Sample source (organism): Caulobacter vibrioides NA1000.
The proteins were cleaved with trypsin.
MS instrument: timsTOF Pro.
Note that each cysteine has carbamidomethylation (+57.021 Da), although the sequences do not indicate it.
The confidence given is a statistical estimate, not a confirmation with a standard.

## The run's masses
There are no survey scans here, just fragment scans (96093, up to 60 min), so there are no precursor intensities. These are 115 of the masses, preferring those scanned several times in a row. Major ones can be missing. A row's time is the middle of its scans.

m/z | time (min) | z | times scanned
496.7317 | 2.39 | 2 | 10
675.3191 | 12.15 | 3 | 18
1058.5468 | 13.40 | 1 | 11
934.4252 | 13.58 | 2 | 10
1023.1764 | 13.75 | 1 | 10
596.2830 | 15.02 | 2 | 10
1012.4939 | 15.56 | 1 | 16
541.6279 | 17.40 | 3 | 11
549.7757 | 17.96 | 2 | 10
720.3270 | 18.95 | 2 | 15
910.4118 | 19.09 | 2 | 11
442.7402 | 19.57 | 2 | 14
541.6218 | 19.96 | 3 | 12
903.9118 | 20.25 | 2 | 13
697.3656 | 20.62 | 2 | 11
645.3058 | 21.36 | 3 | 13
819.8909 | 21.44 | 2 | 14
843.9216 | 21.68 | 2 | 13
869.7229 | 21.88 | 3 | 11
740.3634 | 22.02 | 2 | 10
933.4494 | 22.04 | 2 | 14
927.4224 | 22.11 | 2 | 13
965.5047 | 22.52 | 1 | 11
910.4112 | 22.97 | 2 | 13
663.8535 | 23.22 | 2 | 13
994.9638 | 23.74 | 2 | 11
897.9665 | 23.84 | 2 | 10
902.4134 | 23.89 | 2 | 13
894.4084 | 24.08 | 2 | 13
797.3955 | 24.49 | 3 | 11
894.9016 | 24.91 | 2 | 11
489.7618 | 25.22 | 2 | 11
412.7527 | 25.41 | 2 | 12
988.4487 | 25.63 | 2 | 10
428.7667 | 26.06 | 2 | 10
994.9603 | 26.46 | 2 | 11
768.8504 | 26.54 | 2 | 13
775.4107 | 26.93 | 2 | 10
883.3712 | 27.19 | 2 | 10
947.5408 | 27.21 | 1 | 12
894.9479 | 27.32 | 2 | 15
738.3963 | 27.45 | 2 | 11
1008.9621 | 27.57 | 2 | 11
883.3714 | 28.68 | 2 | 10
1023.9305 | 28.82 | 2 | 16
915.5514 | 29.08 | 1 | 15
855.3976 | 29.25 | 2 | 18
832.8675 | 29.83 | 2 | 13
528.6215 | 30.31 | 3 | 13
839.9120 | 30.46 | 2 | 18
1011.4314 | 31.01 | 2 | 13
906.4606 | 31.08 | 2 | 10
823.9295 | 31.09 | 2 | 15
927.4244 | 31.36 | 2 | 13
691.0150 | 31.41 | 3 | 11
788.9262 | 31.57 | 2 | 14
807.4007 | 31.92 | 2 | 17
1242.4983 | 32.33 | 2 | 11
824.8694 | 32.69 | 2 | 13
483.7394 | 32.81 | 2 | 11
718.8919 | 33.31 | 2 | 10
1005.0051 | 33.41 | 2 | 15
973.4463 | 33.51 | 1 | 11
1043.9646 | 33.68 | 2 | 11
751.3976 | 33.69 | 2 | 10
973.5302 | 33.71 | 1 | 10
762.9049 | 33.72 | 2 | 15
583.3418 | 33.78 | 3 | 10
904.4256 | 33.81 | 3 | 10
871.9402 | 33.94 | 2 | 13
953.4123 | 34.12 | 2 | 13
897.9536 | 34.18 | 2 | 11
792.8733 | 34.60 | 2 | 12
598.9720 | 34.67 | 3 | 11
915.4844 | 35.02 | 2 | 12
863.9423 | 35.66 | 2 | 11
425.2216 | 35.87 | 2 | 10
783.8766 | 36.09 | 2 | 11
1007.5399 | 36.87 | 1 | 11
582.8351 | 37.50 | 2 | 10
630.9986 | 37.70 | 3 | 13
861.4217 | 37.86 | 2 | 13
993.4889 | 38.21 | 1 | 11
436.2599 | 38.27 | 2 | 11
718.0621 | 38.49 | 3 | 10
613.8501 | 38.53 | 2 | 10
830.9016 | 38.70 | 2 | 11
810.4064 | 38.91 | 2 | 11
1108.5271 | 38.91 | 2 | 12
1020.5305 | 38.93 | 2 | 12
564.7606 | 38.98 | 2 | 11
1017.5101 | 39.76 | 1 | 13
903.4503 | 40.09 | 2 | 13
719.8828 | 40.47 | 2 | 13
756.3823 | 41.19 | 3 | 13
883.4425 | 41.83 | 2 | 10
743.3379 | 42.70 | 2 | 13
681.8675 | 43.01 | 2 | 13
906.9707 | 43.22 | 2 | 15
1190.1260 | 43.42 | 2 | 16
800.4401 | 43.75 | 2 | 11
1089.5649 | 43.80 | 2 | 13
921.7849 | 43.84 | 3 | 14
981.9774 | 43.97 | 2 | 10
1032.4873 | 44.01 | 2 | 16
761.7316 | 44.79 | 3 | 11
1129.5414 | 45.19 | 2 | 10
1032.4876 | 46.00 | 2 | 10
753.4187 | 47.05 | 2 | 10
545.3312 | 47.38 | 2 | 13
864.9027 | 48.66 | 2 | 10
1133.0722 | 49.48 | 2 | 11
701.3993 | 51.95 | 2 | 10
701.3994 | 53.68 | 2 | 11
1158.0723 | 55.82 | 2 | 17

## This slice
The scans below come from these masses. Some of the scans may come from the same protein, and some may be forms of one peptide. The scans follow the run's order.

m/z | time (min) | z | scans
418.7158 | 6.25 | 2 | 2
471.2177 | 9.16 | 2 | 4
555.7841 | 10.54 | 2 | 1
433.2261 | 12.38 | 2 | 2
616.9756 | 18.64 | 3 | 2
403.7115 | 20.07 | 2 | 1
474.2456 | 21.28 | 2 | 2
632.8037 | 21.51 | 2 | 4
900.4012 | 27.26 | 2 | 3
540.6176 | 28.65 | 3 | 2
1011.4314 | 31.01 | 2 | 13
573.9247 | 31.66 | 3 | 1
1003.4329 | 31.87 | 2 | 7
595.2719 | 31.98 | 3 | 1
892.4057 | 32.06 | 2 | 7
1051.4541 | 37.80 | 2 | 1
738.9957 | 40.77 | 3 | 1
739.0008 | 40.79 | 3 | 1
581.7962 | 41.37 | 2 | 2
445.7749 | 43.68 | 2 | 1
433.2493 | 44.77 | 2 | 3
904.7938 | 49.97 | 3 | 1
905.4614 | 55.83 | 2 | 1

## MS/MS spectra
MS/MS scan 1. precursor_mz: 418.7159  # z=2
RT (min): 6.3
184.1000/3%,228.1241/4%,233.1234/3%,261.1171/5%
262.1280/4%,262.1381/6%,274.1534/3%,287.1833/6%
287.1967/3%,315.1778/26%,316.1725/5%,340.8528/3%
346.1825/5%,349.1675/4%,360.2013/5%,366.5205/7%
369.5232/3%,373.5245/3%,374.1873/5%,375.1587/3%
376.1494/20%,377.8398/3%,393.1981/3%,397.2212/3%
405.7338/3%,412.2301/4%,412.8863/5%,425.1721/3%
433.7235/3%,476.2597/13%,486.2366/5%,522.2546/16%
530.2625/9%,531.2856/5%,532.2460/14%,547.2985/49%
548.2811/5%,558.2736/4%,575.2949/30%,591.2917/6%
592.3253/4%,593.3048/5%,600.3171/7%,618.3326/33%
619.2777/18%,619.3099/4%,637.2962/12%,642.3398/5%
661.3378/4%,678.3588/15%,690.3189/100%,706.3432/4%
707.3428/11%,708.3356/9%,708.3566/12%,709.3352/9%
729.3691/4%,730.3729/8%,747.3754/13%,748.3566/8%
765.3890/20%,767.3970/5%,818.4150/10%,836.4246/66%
Peptide: ASRPYDK
P(correct): 0.99
Other contenders: -
From: 3-oxoacyl-[acyl-carrier-protein] synthase 2 (CCNA_01750, A0A0H3CA77)
Fragment matches: 262.1381 y2, 287.1833 a3, 315.1778 b3, 374.1873 y6-H2O++, 376.1494 PYD internal, 412.2301 b4, 522.2546 y4, 547.2985 a5, 558.2736 b5-NH3, 575.2949 b5, 661.3378 y5-NH3, 678.3588 y5, 690.3189 b6, 747.3754 y6-H2O, 748.3566 y6-NH3, 765.3890 y6, 836.4246 prec

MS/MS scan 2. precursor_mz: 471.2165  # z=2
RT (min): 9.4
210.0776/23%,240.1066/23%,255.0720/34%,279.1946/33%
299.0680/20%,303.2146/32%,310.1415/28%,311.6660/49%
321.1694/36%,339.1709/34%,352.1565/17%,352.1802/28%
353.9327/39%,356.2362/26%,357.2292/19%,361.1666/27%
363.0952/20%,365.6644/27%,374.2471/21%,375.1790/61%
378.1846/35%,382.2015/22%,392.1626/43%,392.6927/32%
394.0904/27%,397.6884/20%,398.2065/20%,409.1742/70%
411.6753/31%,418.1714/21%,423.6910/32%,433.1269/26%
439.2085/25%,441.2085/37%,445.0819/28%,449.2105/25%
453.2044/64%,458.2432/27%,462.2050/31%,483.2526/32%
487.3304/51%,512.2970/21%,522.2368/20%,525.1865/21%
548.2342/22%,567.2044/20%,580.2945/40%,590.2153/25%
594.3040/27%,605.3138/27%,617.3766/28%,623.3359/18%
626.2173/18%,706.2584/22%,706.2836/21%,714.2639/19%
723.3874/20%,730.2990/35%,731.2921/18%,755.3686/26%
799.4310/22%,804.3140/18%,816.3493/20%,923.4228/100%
Peptide: not identified

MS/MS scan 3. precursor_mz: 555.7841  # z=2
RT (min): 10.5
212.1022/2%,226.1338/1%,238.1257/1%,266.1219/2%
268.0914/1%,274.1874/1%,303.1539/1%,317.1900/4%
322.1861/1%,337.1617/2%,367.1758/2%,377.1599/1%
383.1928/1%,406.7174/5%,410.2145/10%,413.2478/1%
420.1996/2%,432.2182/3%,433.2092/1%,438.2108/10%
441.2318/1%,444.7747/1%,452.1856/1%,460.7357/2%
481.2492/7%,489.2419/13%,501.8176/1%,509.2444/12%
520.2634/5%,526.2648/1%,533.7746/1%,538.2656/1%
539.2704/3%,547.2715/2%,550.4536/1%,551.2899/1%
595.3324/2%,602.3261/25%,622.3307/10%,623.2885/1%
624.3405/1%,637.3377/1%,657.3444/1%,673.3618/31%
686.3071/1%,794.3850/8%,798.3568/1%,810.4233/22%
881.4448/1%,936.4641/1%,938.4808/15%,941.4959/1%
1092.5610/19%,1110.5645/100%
Peptide: ATGAHAIGDAAR
P(correct): 0.99
Other contenders: -
From: 3-oxoacyl-[acyl-carrier-protein] synthase 2 (CCNA_01750, A0A0H3CA77)
Fragment matches: 212.1022 b3-H2O, 317.1900 y3, 322.1861 HAI internal, 337.1617 GAHA internal, 410.2145 a5, 420.1996 b5-H2O, 432.2182 y4, 433.2092 b10++, 438.2108 b5, 441.2318 y9++, 460.7357 y10-H2O++, 481.2492 a6, 489.2419 y5, 509.2444 b6, 520.2634 y11++, 547.2715 prec-NH3++, 602.3261 y6, 622.3307 b7, 673.3618 y7, 794.3850 b9, 810.4233 y8, 881.4448 y9, 936.4641 b11, 938.4808 y10, 1110.5645 prec

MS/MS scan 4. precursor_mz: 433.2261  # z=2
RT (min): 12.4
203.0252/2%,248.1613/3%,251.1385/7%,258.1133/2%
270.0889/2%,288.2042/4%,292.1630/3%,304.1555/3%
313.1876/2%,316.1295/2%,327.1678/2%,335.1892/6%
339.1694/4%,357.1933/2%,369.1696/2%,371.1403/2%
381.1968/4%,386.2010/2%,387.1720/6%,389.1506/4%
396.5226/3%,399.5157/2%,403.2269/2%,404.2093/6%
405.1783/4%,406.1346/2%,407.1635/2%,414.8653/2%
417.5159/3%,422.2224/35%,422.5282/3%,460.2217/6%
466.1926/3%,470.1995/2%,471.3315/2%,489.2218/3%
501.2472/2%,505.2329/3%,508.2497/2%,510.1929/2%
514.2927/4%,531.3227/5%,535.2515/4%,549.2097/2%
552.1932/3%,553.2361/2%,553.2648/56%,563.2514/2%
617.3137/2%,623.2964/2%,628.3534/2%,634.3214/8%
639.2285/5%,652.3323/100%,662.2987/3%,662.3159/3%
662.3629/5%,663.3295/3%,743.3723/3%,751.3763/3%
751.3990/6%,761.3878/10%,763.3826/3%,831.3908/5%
Peptide: NVVMSSTK
P(correct): 0.99
Other contenders: -
From: 3-oxoacyl-[acyl-carrier-protein] synthase 2 (CCNA_01750, A0A0H3CA77)
Fragment matches: 248.1613 y2, 313.1876 b3, 335.1892 y3, 404.2093 y4-H2O, 405.1783 VMSS internal, 422.2224 y4, 535.2515 y5-H2O, 553.2648 y5, 634.3214 y6-H2O, 652.3323 y6, 751.3990 y7
Probable second peptide in the scan: NHEEEMKDLR, 3+, precursor 434.20. Ions: 288.2042 y2, 403.2269 y3, 510.1929 b4, 531.3227 y4, 662.3629 y5

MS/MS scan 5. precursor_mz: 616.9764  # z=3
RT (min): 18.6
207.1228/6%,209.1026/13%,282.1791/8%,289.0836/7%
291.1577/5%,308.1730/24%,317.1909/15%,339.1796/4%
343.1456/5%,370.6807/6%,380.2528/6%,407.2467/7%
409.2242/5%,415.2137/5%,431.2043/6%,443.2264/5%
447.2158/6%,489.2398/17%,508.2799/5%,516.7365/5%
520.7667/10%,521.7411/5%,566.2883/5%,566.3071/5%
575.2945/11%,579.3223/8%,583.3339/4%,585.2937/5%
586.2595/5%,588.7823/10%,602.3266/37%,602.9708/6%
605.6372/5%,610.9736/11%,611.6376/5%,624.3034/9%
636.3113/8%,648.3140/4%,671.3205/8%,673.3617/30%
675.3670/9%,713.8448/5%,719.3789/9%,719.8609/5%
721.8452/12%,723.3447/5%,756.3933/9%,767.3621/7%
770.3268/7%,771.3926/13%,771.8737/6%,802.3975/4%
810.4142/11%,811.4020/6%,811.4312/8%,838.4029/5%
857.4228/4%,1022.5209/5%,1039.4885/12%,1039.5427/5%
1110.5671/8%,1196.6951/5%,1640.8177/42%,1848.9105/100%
Relative to scan 3, this peptide measures about 738.35 Da heavier. Shared peaks include that scan's y3, y5, y6, y7 and y8. Moved by the same mass, divided by the ion's charge: scan 3's b10++ to 802.3975 (b17++ here).
Peptide: HAVVTACATGAHAIGDAAR
P(correct): 0.99
Other contenders: -
From: 3-oxoacyl-[acyl-carrier-protein] synthase 2 (CCNA_01750, A0A0H3CA77)
Fragment matches: 209.1026 b2, 308.1730 b3, 317.1909 y3, 407.2467 b4, 447.2158 b9-H2O++, 489.2398 y5, 508.2799 b5, 579.3223 b6, 585.2937 y6-NH3, 588.7823 b12++, 602.3266 y6, 610.9736 prec-H2O+++, 624.3034 b13++, 671.3205 y14++, 673.3617 y7, 721.8452 y15++, 771.3926 y16++, 802.3975 b17++, 810.4142 y8, 1022.5209 y11-NH3, 1039.4885 b11, 1039.5427 y11, 1110.5671 y12, 1640.8177 y17, 1848.9105 prec

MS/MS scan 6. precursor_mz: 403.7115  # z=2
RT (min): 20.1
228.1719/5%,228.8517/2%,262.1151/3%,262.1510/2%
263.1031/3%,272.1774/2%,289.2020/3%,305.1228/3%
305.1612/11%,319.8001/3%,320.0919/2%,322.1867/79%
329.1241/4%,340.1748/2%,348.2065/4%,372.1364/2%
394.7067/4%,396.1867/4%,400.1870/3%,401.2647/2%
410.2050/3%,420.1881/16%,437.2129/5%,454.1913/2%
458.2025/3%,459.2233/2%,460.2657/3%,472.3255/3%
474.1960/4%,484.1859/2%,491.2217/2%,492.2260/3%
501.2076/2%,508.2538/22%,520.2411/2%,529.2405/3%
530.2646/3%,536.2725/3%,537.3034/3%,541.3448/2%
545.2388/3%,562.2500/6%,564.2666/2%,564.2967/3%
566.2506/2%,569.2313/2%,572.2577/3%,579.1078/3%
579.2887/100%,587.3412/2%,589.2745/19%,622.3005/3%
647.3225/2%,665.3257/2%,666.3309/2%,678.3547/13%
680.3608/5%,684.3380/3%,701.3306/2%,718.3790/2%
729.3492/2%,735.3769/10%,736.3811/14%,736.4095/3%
Peptide: AGVAADFR
P(correct): 0.99
Other contenders: -
From: PD-(D/E)xK nuclease protein (CCNA_03008, A0A0H3CAI3)
Fragment matches: 263.1031 DF internal, 305.1612 y2-NH3, 322.1867 y2, 394.7067 prec-H2O++, 420.1881 y3-NH3, 437.2129 y3, 491.2217 y4-NH3, 508.2538 y4, 579.2887 y5, 678.3547 y6, 735.3769 y7

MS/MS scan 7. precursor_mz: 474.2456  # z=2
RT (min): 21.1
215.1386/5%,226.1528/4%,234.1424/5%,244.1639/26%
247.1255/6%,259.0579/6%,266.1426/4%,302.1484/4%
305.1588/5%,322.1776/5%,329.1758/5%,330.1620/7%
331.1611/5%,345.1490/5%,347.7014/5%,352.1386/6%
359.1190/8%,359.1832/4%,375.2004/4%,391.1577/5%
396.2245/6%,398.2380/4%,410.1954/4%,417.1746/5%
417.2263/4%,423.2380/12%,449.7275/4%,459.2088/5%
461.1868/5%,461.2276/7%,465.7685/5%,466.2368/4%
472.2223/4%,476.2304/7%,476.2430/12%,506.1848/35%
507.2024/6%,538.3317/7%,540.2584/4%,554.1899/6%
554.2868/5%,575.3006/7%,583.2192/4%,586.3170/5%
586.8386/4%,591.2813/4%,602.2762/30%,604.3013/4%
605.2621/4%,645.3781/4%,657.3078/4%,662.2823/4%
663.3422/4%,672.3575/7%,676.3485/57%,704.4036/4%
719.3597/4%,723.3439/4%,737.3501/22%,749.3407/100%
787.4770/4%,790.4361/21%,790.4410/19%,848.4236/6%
Peptide: VVFGADDPK
P(correct): 0.98
Other contenders: -
From: tRNA-specific adenosine deaminase (tadA, A0A258DDM2)
Fragment matches: 226.1528 y2-H2O, 244.1639 y2, 359.1190 GADD internal, 375.2004 VFGA internal, 602.2762 y6, 749.3407 y7, 848.4236 y8

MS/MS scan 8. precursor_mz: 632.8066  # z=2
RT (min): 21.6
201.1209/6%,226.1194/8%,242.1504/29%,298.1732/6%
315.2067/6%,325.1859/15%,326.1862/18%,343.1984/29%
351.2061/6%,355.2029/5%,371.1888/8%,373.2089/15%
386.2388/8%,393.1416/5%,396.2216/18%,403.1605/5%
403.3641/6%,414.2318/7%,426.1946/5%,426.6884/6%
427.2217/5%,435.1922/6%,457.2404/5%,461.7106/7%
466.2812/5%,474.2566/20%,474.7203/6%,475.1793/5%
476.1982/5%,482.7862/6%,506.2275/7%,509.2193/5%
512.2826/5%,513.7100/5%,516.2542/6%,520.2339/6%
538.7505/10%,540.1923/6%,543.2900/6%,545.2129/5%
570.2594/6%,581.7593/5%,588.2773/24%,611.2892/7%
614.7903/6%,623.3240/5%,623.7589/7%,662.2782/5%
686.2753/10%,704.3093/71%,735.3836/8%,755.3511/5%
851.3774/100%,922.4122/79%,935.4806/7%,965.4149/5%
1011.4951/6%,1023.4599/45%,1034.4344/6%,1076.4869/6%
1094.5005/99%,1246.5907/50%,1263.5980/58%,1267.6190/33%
Peptide: AVATAFN[+0.9840]DTPEK
P(correct): 0.95
Other contenders: -
From: 3-oxoacyl-[acyl-carrier-protein] synthase 2 (CCNA_01750, A0A0H3CA77)
Fragment matches: 242.1504 b3, 325.1859 b4-H2O, 343.1984 b4, 355.2029 y3-H2O, 373.2089 y3, 386.2388 a5, 396.2216 b5-H2O, 414.2318 b5, 426.1946 y7++, 461.7106 y8++, 474.2566 y4, 538.7505 y10-H2O++, 543.2900 b6-H2O, 588.2773 y11-H2O++, 704.3093 y6, 851.3774 y7, 922.4122 y8, 1023.4599 y9, 1076.4869 y10-H2O, 1094.5005 y10

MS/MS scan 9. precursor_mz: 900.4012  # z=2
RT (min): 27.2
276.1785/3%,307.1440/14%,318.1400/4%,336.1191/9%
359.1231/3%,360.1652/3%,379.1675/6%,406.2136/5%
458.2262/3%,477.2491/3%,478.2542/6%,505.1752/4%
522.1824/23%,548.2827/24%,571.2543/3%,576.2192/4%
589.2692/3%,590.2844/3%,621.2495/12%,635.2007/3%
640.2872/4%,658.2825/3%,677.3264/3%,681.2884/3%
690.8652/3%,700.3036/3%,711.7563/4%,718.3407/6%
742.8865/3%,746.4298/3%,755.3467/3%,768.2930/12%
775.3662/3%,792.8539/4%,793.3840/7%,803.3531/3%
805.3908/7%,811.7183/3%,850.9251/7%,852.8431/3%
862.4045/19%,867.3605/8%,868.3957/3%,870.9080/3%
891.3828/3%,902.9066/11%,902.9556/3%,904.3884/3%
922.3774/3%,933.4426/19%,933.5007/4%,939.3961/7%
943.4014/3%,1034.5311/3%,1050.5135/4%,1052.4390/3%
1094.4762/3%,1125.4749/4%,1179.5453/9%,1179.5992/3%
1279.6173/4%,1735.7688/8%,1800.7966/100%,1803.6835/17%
Peptide: YGDADVM[+15.9949]VAGGAEAAVCK
P(correct): 0.99
Other contenders: -
From: 3-oxoacyl-[acyl-carrier-protein] synthase 2 (CCNA_01750, A0A0H3CA77)
Fragment matches: 307.1440 y2, 336.1191 b3, 406.2136 y3, 458.2262 y10-H2O++, 477.2491 y4, 522.1824 b5, 548.2827 y5, 590.2844 y12++, 621.2495 b6, 677.3264 y6, 768.2930 b7, 803.3531 b8-CH4SO, 805.3908 y8, 862.4045 y9, 867.3605 b8, 868.3957 prec-CH4SO++, 891.3828 prec-H2O++, 933.4426 y10, 1052.4390 b11, 1179.5453 y12

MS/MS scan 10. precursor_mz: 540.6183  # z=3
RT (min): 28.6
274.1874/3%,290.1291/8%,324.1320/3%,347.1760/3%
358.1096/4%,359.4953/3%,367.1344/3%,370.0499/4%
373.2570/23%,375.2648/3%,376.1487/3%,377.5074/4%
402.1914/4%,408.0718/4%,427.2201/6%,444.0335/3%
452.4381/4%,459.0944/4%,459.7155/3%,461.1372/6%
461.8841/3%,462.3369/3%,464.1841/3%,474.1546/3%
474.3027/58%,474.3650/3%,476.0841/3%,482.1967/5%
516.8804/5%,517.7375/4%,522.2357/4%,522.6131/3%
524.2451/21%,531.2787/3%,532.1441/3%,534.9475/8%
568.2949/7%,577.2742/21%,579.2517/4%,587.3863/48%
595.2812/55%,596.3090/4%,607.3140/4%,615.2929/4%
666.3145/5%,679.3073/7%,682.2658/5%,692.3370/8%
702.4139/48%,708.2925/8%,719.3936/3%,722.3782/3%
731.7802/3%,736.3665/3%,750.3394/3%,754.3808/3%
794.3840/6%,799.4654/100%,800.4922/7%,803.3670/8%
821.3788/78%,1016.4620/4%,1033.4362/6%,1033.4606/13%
Peptide: IGEHSAPEPDLTVVR
P(correct): 0.99
Other contenders: -
From: PD-(D/E)xK nuclease protein (CCNA_03008, A0A0H3CAI3)
Fragment matches: 274.1874 y2, 324.1320 GEH internal, 373.2570 y3, 402.1914 b8-H2O++, 427.2201 PDLT internal, 459.7155 b9++, 474.3027 y4, 524.2451 b5, 577.2742 b6-H2O, 587.3863 y5, 595.2812 b6, 615.2929 b12-H2O++, 692.3370 b7, 702.4139 y6, 799.4654 y7, 803.3670 b8-H2O, 821.3788 b8, 1033.4606 b10

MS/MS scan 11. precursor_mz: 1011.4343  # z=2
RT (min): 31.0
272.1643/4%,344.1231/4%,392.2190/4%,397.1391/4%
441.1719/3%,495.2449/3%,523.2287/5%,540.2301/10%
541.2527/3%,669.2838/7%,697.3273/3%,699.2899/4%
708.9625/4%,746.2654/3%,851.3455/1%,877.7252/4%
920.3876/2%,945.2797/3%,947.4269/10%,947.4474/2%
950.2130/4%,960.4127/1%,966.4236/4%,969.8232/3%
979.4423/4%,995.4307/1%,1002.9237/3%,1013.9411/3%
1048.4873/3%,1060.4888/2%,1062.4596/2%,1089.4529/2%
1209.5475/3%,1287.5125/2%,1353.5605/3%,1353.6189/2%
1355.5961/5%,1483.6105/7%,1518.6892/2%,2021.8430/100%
Peptide: GGGGPDVEGSFDPDQTM[+15.9949]SPR
P(correct): 0.90
Other contenders: -
From: 3-oxoacyl-[acyl-carrier-protein] synthase 2 (CCNA_01750, A0A0H3CA77)
Fragment matches: 441.1719 b6, 669.2838 b8, 947.4269 y8, 960.4127 b11, 1002.9237 prec-NH3++, 1062.4596 y9, 1287.5125 b14, 1353.5605 y12, 2021.8430 prec

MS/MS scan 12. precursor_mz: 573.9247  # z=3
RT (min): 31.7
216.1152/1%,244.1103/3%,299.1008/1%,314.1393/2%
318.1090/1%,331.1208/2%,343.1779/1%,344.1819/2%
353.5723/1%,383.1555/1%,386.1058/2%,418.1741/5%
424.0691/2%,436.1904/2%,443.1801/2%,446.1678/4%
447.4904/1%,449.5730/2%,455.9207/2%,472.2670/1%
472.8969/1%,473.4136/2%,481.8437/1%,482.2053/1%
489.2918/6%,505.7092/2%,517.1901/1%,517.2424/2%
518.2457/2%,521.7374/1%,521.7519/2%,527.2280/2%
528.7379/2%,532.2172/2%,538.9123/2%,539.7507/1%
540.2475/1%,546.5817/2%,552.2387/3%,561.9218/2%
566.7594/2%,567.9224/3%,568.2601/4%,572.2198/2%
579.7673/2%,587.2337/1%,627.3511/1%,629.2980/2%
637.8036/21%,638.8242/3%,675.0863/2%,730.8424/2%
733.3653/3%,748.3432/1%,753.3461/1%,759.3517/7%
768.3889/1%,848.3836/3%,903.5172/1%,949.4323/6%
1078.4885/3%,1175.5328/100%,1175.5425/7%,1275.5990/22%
Peptide: DSGWVPETDEDKWR
P(correct): 0.99
Other contenders: -
From: 3-oxoacyl-[acyl-carrier-protein] synthase 2 (CCNA_01750, A0A0H3CA77)
Fragment matches: 343.1779 GWV internal, 418.1741 a4, 443.1801 PETD internal, 446.1678 b4, 472.2670 y3-NH3, 489.2918 y3, 527.2280 b5-H2O, 539.7507 y8++, 540.2475 y8++ 13C, 567.9224 prec-H2O+++, 568.2601 prec-NH3+++, 572.2198 PETDE internal, 579.7673 y9-NH3++, 629.2980 y10-NH3++, 637.8036 y10++, 730.8424 y11++, 733.3653 y5, 759.3517 y12++, 848.3836 y6, 949.4323 y7, 1078.4885 y8, 1175.5328 y9

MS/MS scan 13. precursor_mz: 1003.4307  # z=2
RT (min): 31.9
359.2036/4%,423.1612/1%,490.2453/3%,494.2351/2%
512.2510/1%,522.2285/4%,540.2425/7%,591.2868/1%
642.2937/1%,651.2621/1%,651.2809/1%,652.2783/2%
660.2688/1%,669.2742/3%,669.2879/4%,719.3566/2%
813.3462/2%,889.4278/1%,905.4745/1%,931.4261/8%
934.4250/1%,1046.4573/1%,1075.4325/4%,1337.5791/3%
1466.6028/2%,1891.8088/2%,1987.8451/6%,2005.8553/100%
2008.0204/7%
Compared with scan 11, this peptide measures about 16.01 Da lighter. Shared peaks include that scan's b8. Moved by the same mass: that scan's y8 to 931.4261, y9 to 1046.4573, y12 to 1337.5791.
Peptide: GGGGPDVEGSFDPDQTMSPR
P(correct): 0.99
Other contenders: -
From: 3-oxoacyl-[acyl-carrier-protein] synthase 2 (CCNA_01750, A0A0H3CA77)
Fragment matches: 359.2036 y3, 423.1612 b6-H2O, 490.2453 y4, 522.2285 b7-H2O, 540.2425 b7, 591.2868 y5, 651.2809 b8-H2O, 660.2688 PDQTMS internal, 669.2879 b8, 719.3566 y6, 813.3462 b10, 931.4261 y8, 1046.4573 y9, 1075.4325 b12, 1337.5791 y12, 1466.6028 y13, 1891.8088 y18, 2005.8553 prec

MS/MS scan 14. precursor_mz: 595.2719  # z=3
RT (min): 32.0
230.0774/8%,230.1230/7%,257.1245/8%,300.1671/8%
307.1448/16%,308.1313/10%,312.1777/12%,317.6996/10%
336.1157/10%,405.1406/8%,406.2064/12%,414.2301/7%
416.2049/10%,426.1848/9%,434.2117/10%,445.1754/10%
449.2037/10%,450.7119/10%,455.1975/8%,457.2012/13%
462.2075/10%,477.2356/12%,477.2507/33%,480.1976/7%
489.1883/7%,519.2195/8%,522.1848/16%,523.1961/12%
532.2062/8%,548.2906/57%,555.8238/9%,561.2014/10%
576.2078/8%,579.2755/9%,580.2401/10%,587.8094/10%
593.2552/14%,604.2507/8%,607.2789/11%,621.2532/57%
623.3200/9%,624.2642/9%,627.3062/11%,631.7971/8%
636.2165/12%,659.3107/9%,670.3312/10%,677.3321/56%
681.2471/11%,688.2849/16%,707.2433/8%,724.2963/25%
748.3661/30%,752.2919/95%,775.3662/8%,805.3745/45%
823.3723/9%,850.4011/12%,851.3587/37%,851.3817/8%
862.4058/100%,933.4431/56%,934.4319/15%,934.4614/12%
Against scan 9, this peptide measures about 15.99 Da lighter. The peaks in common include that scan's y2, y3, y4, y5, y6, y8, y9 and y10. Moved by the same mass: that scan's b7 to 752.2919, b8 to 851.3587.
Peptide: YGDADVMVAGGAEAAVCK
P(correct): 0.99
Other contenders: -
From: 3-oxoacyl-[acyl-carrier-protein] synthase 2 (CCNA_01750, A0A0H3CA77)
Fragment matches: 257.1245 AGGA internal, 307.1448 y2, 336.1157 b3, 406.2064 y3, 477.2507 y4, 522.1848 b5, 548.2906 y5, 593.2552 a6, 621.2532 b6, 659.3107 y6-H2O, 677.3321 y6, 724.2963 a7, 748.3661 y7, 752.2919 b7, 805.3745 y8, 851.3587 b8, 862.4058 y9, 933.4431 y10

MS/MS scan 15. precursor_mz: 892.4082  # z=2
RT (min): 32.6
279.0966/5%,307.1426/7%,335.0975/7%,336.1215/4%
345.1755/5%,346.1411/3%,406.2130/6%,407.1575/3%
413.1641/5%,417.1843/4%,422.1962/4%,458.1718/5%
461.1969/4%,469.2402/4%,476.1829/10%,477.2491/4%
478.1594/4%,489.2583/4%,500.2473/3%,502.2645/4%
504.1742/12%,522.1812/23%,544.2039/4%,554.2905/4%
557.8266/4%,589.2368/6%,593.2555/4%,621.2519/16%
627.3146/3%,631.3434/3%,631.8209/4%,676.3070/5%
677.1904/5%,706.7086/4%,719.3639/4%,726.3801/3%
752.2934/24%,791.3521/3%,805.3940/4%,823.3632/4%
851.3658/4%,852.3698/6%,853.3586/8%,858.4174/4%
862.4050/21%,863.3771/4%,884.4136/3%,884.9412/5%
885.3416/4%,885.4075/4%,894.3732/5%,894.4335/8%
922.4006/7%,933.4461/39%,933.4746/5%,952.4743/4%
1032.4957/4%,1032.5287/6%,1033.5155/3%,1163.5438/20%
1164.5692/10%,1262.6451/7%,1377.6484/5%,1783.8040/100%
Same neutral mass as scan 14, at another charge. The peaks in common include scan 14's b6, b7, b8, y2, y3, y4, y9 and y10.
Peptide: YGDADVMVAGGAEAAVCK
P(correct): 0.99
Other contenders: -
From: 3-oxoacyl-[acyl-carrier-protein] synthase 2 (CCNA_01750, A0A0H3CA77)
Fragment matches: 307.1426 y2, 336.1215 b3, 346.1411 DVM internal, 406.2130 y3, 407.1575 b4, 417.1843 ADVM internal, 477.2491 y4, 504.1742 b5-H2O, 522.1812 b5, 593.2555 a6, 621.2519 b6, 631.8209 y13++, 752.2934 b7, 805.3940 y8, 823.3632 a8, 851.3658 b8, 862.4050 y9, 922.4006 b9, 933.4461 y10, 1032.5287 y11, 1163.5438 y12, 1262.6451 y13, 1377.6484 y14, 1783.8040 prec

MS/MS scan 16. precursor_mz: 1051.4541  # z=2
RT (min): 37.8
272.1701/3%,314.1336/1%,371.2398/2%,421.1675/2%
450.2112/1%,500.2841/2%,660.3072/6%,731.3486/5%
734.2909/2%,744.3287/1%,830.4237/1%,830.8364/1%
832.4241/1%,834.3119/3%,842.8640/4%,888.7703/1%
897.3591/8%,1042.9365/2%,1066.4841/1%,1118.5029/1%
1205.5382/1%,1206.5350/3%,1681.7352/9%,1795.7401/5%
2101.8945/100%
Peptide: SAFDPTDYSCQVACEVPR
P(correct): 0.99
Other contenders: -
From: 3-oxoacyl-[acyl-carrier-protein] synthase 2 (CCNA_01750, A0A0H3CA77)
Fragment matches: 272.1701 y2, 314.1336 DPT internal, 371.2398 y3, 421.1675 b4, 500.2841 y4, 660.3072 y5, 731.3486 y6, 734.2909 b7, 830.4237 y7, 897.3591 b8, 1042.9365 prec-NH3++, 1118.5029 y9, 1205.5382 y10, 1681.7352 y14, 2101.8945 prec

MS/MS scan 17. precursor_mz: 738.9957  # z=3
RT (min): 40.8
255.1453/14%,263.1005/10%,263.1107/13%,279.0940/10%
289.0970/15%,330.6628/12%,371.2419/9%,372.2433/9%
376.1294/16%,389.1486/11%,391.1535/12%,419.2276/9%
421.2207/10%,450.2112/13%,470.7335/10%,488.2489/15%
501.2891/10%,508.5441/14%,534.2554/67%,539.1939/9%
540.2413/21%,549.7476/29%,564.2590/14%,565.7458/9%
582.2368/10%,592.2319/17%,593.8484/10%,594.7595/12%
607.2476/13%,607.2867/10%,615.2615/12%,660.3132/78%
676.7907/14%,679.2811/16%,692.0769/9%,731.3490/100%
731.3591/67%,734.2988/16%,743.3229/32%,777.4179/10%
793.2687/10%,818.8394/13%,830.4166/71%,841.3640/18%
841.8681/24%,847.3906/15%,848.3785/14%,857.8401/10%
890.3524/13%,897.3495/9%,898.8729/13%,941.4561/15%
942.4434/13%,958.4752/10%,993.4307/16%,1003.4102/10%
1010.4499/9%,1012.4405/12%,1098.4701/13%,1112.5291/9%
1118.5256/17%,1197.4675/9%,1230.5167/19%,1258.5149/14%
Against scan 16, the neutral mass is about 113.07 Da heavier. The peaks in common include scan 16's y3, y5, y6, y7 and y9. Moved by the same mass: that scan's b8 to 1010.4499 (b9 here).
Peptide: ISAFDPTDYSCQVACEVPR
P(correct): 0.99
Other contenders: -
From: 3-oxoacyl-[acyl-carrier-protein] synthase 2 (CCNA_01750, A0A0H3CA77)
Fragment matches: 255.1453 y2-NH3, 263.1005 FD internal, 289.0970 CQ internal, 330.6628 y5++, 371.2419 y3, 376.1294 SCQ internal, 389.1486 CEV internal, 419.2276 b4, 470.7335 y8-H2O++, 534.2554 b5, 539.1939 YSCQ internal, 594.7595 y10-NH3++, 660.3132 y5, 731.3490 y6, 830.4166 y7, 841.3640 y14++, 841.8681 y14++ 13C, 847.3906 b8, 890.3524 y15-NH3++, 898.8729 y15++, 941.4561 y8-NH3, 958.4752 y8, 1010.4499 b9, 1118.5256 y9

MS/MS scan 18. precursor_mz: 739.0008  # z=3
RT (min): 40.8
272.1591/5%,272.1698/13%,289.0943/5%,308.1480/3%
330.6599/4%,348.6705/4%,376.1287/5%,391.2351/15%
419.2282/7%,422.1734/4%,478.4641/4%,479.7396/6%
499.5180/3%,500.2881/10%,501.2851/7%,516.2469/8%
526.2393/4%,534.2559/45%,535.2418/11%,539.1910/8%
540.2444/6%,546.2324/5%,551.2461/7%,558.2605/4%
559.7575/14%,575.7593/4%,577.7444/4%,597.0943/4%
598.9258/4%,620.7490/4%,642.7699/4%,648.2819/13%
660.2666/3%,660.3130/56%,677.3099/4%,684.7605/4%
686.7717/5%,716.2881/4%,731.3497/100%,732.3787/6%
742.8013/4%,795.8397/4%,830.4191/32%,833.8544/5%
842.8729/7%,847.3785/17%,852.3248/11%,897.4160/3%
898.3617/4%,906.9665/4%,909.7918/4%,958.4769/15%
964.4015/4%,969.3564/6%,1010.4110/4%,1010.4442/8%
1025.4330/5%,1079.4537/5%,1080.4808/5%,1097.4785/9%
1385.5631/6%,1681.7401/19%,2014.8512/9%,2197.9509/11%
Same precursor as scan 17 and at about the same time. Recurring here: that scan's b5, b8, b9, y5, y5++, y6, y7 and y8.
Peptide: ISAFDPTDYSCQVACEVPR
P(correct): 0.99
Other contenders: -
From: 3-oxoacyl-[acyl-carrier-protein] synthase 2 (CCNA_01750, A0A0H3CA77)
Fragment matches: 272.1591 b3, 272.1698 y2, 289.0943 CQ internal, 330.6599 y5++, 376.1287 SCQ internal, 391.2351 a4, 419.2282 b4, 479.7396 y8++, 516.2469 b5-H2O, 534.2559 b5, 539.1910 YSCQ internal, 551.2461 y9-NH3++, 559.7575 y9++, 660.3130 y5, 731.3497 y6, 830.4191 y7, 847.3785 b8, 958.4769 y8, 1010.4442 b9, 1097.4785 b10, 1385.5631 b12, 1681.7401 y14, 2014.8512 y17

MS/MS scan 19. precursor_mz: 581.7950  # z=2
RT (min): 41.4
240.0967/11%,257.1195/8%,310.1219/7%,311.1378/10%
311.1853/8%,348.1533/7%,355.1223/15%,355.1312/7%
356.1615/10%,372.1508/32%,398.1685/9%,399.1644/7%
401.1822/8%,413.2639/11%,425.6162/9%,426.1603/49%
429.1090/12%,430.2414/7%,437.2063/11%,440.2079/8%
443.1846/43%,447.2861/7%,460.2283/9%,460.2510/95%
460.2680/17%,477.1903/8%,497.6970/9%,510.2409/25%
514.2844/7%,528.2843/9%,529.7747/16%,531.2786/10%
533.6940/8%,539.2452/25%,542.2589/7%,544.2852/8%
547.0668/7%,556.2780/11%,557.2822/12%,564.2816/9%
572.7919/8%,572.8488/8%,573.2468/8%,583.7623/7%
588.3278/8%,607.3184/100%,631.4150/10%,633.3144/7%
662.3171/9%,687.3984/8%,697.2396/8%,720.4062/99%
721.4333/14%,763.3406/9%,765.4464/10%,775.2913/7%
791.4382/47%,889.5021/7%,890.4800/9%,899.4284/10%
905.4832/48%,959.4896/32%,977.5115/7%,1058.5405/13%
Peptide: DAANALFGRLD
P(correct): 0.99
Other contenders: -
From: Small coiled-coil domain protein (CCNA_03403, A0A0H3CC79)
Fragment matches: 240.0967 b3-H2O, 355.1223 b4-NH3, 372.1508 b4, 426.1603 b5-NH3, 443.1846 b5, 460.2510 y4, 539.2452 b6-NH3, 556.2780 b6, 572.7919 prec-H2O++, 607.3184 y5, 720.4062 y6, 791.4382 y7, 899.4284 b9-NH3, 905.4832 y8, 959.4896 y9-NH3

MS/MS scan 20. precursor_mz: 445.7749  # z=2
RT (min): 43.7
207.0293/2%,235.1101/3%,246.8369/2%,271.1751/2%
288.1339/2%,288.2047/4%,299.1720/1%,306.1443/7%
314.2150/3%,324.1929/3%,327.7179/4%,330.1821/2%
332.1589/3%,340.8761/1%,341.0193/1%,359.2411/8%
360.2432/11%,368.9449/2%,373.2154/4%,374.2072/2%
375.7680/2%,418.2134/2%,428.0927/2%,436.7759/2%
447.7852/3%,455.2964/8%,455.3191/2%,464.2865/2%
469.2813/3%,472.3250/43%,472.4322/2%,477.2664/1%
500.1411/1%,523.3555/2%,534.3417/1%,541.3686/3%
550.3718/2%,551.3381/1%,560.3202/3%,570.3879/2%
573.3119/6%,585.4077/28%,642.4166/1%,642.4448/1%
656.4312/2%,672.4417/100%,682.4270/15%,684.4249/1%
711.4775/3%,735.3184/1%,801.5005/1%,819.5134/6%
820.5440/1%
Peptide: AFSILAIR
P(correct): 0.99
Other contenders: -
From: 3-oxoacyl-[acyl-carrier-protein] synthase 2 (CCNA_01750, A0A0H3CA77)
Fragment matches: 235.1101 FS internal, 271.1751 y2-NH3, 288.1339 b3-H2O, 288.2047 y2, 306.1443 b3, 327.7179 y6-H2O++, 359.2411 y3, 436.7759 prec-H2O++, 455.2964 y4-NH3, 472.3250 y4, 585.4077 y5, 672.4417 y6, 801.5005 y7-H2O, 819.5134 y7

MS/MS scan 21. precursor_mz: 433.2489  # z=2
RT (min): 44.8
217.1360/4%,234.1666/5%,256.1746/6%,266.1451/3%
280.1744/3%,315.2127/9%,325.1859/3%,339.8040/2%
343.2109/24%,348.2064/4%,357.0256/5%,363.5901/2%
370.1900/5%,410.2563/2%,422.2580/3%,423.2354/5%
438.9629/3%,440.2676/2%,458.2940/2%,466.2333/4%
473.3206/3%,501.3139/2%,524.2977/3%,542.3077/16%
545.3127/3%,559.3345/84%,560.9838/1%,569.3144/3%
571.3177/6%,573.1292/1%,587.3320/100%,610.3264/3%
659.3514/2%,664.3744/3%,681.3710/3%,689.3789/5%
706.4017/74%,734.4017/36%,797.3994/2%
Peptide: RVSPFFI
P(correct): 0.95
Other contenders: -
From: 3-oxoacyl-[acyl-carrier-protein] synthase 2 (CCNA_01750, A0A0H3CA77)
Fragment matches: 256.1746 b2, 315.2127 a3, 343.2109 b3, 423.2354 b4-NH3, 440.2676 b4, 559.3345 a5, 587.3320 b5, 610.3264 y5, 706.4017 a6, 734.4017 b6

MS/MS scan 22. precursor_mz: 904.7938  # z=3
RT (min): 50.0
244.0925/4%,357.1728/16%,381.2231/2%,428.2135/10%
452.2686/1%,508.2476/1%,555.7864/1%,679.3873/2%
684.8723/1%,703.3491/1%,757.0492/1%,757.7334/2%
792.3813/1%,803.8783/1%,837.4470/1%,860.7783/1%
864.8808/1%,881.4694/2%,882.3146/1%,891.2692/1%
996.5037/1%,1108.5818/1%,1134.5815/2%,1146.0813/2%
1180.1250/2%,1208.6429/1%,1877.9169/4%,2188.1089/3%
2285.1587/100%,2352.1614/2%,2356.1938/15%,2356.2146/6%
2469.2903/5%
Peptide: DQIAPPTINLDNPDVEVAMNLAPHK
P(correct): 0.90
Other contenders: -
From: 3-oxoacyl-[acyl-carrier-protein] synthase 2 (CCNA_01750, A0A0H3CA77)
Fragment matches: 244.0925 b2, 357.1728 b3, 381.2231 y3, 428.2135 b4, 679.3873 y6, 881.4694 y8, 1208.6429 y11, 2188.1089 y20, 2285.1587 y21, 2356.1938 y22, 2469.2903 y23

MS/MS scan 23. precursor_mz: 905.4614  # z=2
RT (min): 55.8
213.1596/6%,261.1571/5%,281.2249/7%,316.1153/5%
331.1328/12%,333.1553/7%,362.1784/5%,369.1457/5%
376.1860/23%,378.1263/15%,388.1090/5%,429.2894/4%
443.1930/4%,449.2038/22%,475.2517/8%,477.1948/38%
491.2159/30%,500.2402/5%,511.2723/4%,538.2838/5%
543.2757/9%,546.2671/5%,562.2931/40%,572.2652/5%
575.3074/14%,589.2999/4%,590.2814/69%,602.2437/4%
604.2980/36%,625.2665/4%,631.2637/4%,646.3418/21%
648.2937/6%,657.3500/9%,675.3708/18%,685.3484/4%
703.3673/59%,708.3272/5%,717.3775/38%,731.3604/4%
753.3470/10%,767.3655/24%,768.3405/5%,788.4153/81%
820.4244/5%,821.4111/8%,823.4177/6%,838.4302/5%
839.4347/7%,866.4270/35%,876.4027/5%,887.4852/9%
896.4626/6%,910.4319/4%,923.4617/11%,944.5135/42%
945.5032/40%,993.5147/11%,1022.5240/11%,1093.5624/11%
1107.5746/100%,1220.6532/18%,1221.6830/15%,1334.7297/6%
Peptide: VDDFILYGVAAADEAIK
P(correct): 0.99
Other contenders: -
From: 3-oxoacyl-[acyl-carrier-protein] synthase 2 (CCNA_01750, A0A0H3CA77)
Fragment matches: 316.1153 ADE internal, 376.1860 DFI internal, 449.2038 a4, 477.1948 b4, 491.2159 DDFI internal, 572.2652 b5-H2O, 575.3074 y5, 590.2814 b5, 646.3418 y6, 675.3708 a6, 685.3484 b6-H2O, 703.3673 b6, 717.3775 y7, 788.4153 y8, 838.4302 a7, 866.4270 b7, 887.4852 y9, 896.4626 prec-H2O++, 923.4617 b8, 944.5135 y10, 1022.5240 b9, 1093.5624 b10, 1107.5746 y11, 1220.6532 y12

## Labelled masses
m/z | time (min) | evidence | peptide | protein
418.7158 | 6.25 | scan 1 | ASRPYDK | 3-oxoacyl-[acyl-carrier-protein] synthase 2 (A0A0H3CA77)
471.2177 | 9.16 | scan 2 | unknown | -
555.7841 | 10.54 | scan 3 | ATGAHAIGDAAR | 3-oxoacyl-[acyl-carrier-protein] synthase 2 (A0A0H3CA77)
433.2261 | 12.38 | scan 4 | NVVMSSTK | 3-oxoacyl-[acyl-carrier-protein] synthase 2 (A0A0H3CA77)
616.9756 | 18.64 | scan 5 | HAVVTACATGAHAIGDAAR | 3-oxoacyl-[acyl-carrier-protein] synthase 2 (A0A0H3CA77)
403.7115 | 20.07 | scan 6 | AGVAADFR | PD-(D/E)xK nuclease protein (A0A0H3CAI3)
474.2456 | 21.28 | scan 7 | VVFGADDPK | tadA
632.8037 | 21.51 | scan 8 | AVATAFN[+0.9840]DTPEK | 3-oxoacyl-[acyl-carrier-protein] synthase 2 (A0A0H3CA77)
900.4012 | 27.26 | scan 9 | YGDADVM[+15.9949]VAGGAEAAVCK | 3-oxoacyl-[acyl-carrier-protein] synthase 2 (A0A0H3CA77)
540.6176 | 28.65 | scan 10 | IGEHSAPEPDLTVVR | PD-(D/E)xK nuclease protein (A0A0H3CAI3)
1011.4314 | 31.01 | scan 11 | GGGGPDVEGSFDPDQTM[+15.9949]SPR | 3-oxoacyl-[acyl-carrier-protein] synthase 2 (A0A0H3CA77)
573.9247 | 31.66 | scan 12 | DSGWVPETDEDKWR | 3-oxoacyl-[acyl-carrier-protein] synthase 2 (A0A0H3CA77)
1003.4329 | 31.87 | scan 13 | GGGGPDVEGSFDPDQTMSPR | 3-oxoacyl-[acyl-carrier-protein] synthase 2 (A0A0H3CA77)
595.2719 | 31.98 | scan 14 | YGDADVMVAGGAEAAVCK | 3-oxoacyl-[acyl-carrier-protein] synthase 2 (A0A0H3CA77)
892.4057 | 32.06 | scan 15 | YGDADVMVAGGAEAAVCK | 3-oxoacyl-[acyl-carrier-protein] synthase 2 (A0A0H3CA77)
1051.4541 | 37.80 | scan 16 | SAFDPTDYSCQVACEVPR | 3-oxoacyl-[acyl-carrier-protein] synthase 2 (A0A0H3CA77)
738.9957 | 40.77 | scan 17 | ISAFDPTDYSCQVACEVPR | 3-oxoacyl-[acyl-carrier-protein] synthase 2 (A0A0H3CA77)
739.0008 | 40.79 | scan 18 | ISAFDPTDYSCQVACEVPR | 3-oxoacyl-[acyl-carrier-protein] synthase 2 (A0A0H3CA77)
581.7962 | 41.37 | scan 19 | DAANALFGRLD | Small coiled-coil domain protein (A0A0H3CC79)
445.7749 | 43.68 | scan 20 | AFSILAIR | 3-oxoacyl-[acyl-carrier-protein] synthase 2 (A0A0H3CA77)
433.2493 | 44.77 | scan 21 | RVSPFFI | 3-oxoacyl-[acyl-carrier-protein] synthase 2 (A0A0H3CA77)
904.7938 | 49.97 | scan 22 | DQIAPPTINLDNPDVEVAMNLAPHK | 3-oxoacyl-[acyl-carrier-protein] synthase 2 (A0A0H3CA77)
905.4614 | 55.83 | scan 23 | VDDFILYGVAAADEAIK | 3-oxoacyl-[acyl-carrier-protein] synthase 2 (A0A0H3CA77)

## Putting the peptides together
- Scans 1, 3, 4, 5, 8, 9, 11, 12, 13, 14, 15, 16, 17, 18, 20, 21, 22 and 23: 14 peptides of 3-oxoacyl-[acyl-carrier-protein] synthase 2 (CCNA_01750, A0A0H3CA77). These scans cover residues 36-54, 59-78, 83-113, 142-148, 171-189, 193-210, 221-239, 342-349 and 365-397 of its 426 residues.
- Scans 6 and 10: 2 peptides of PD-(D/E)xK nuclease protein (CCNA_03008, A0A0H3CAI3). These scans cover residues 74-81 and 90-104 of its 197 residues.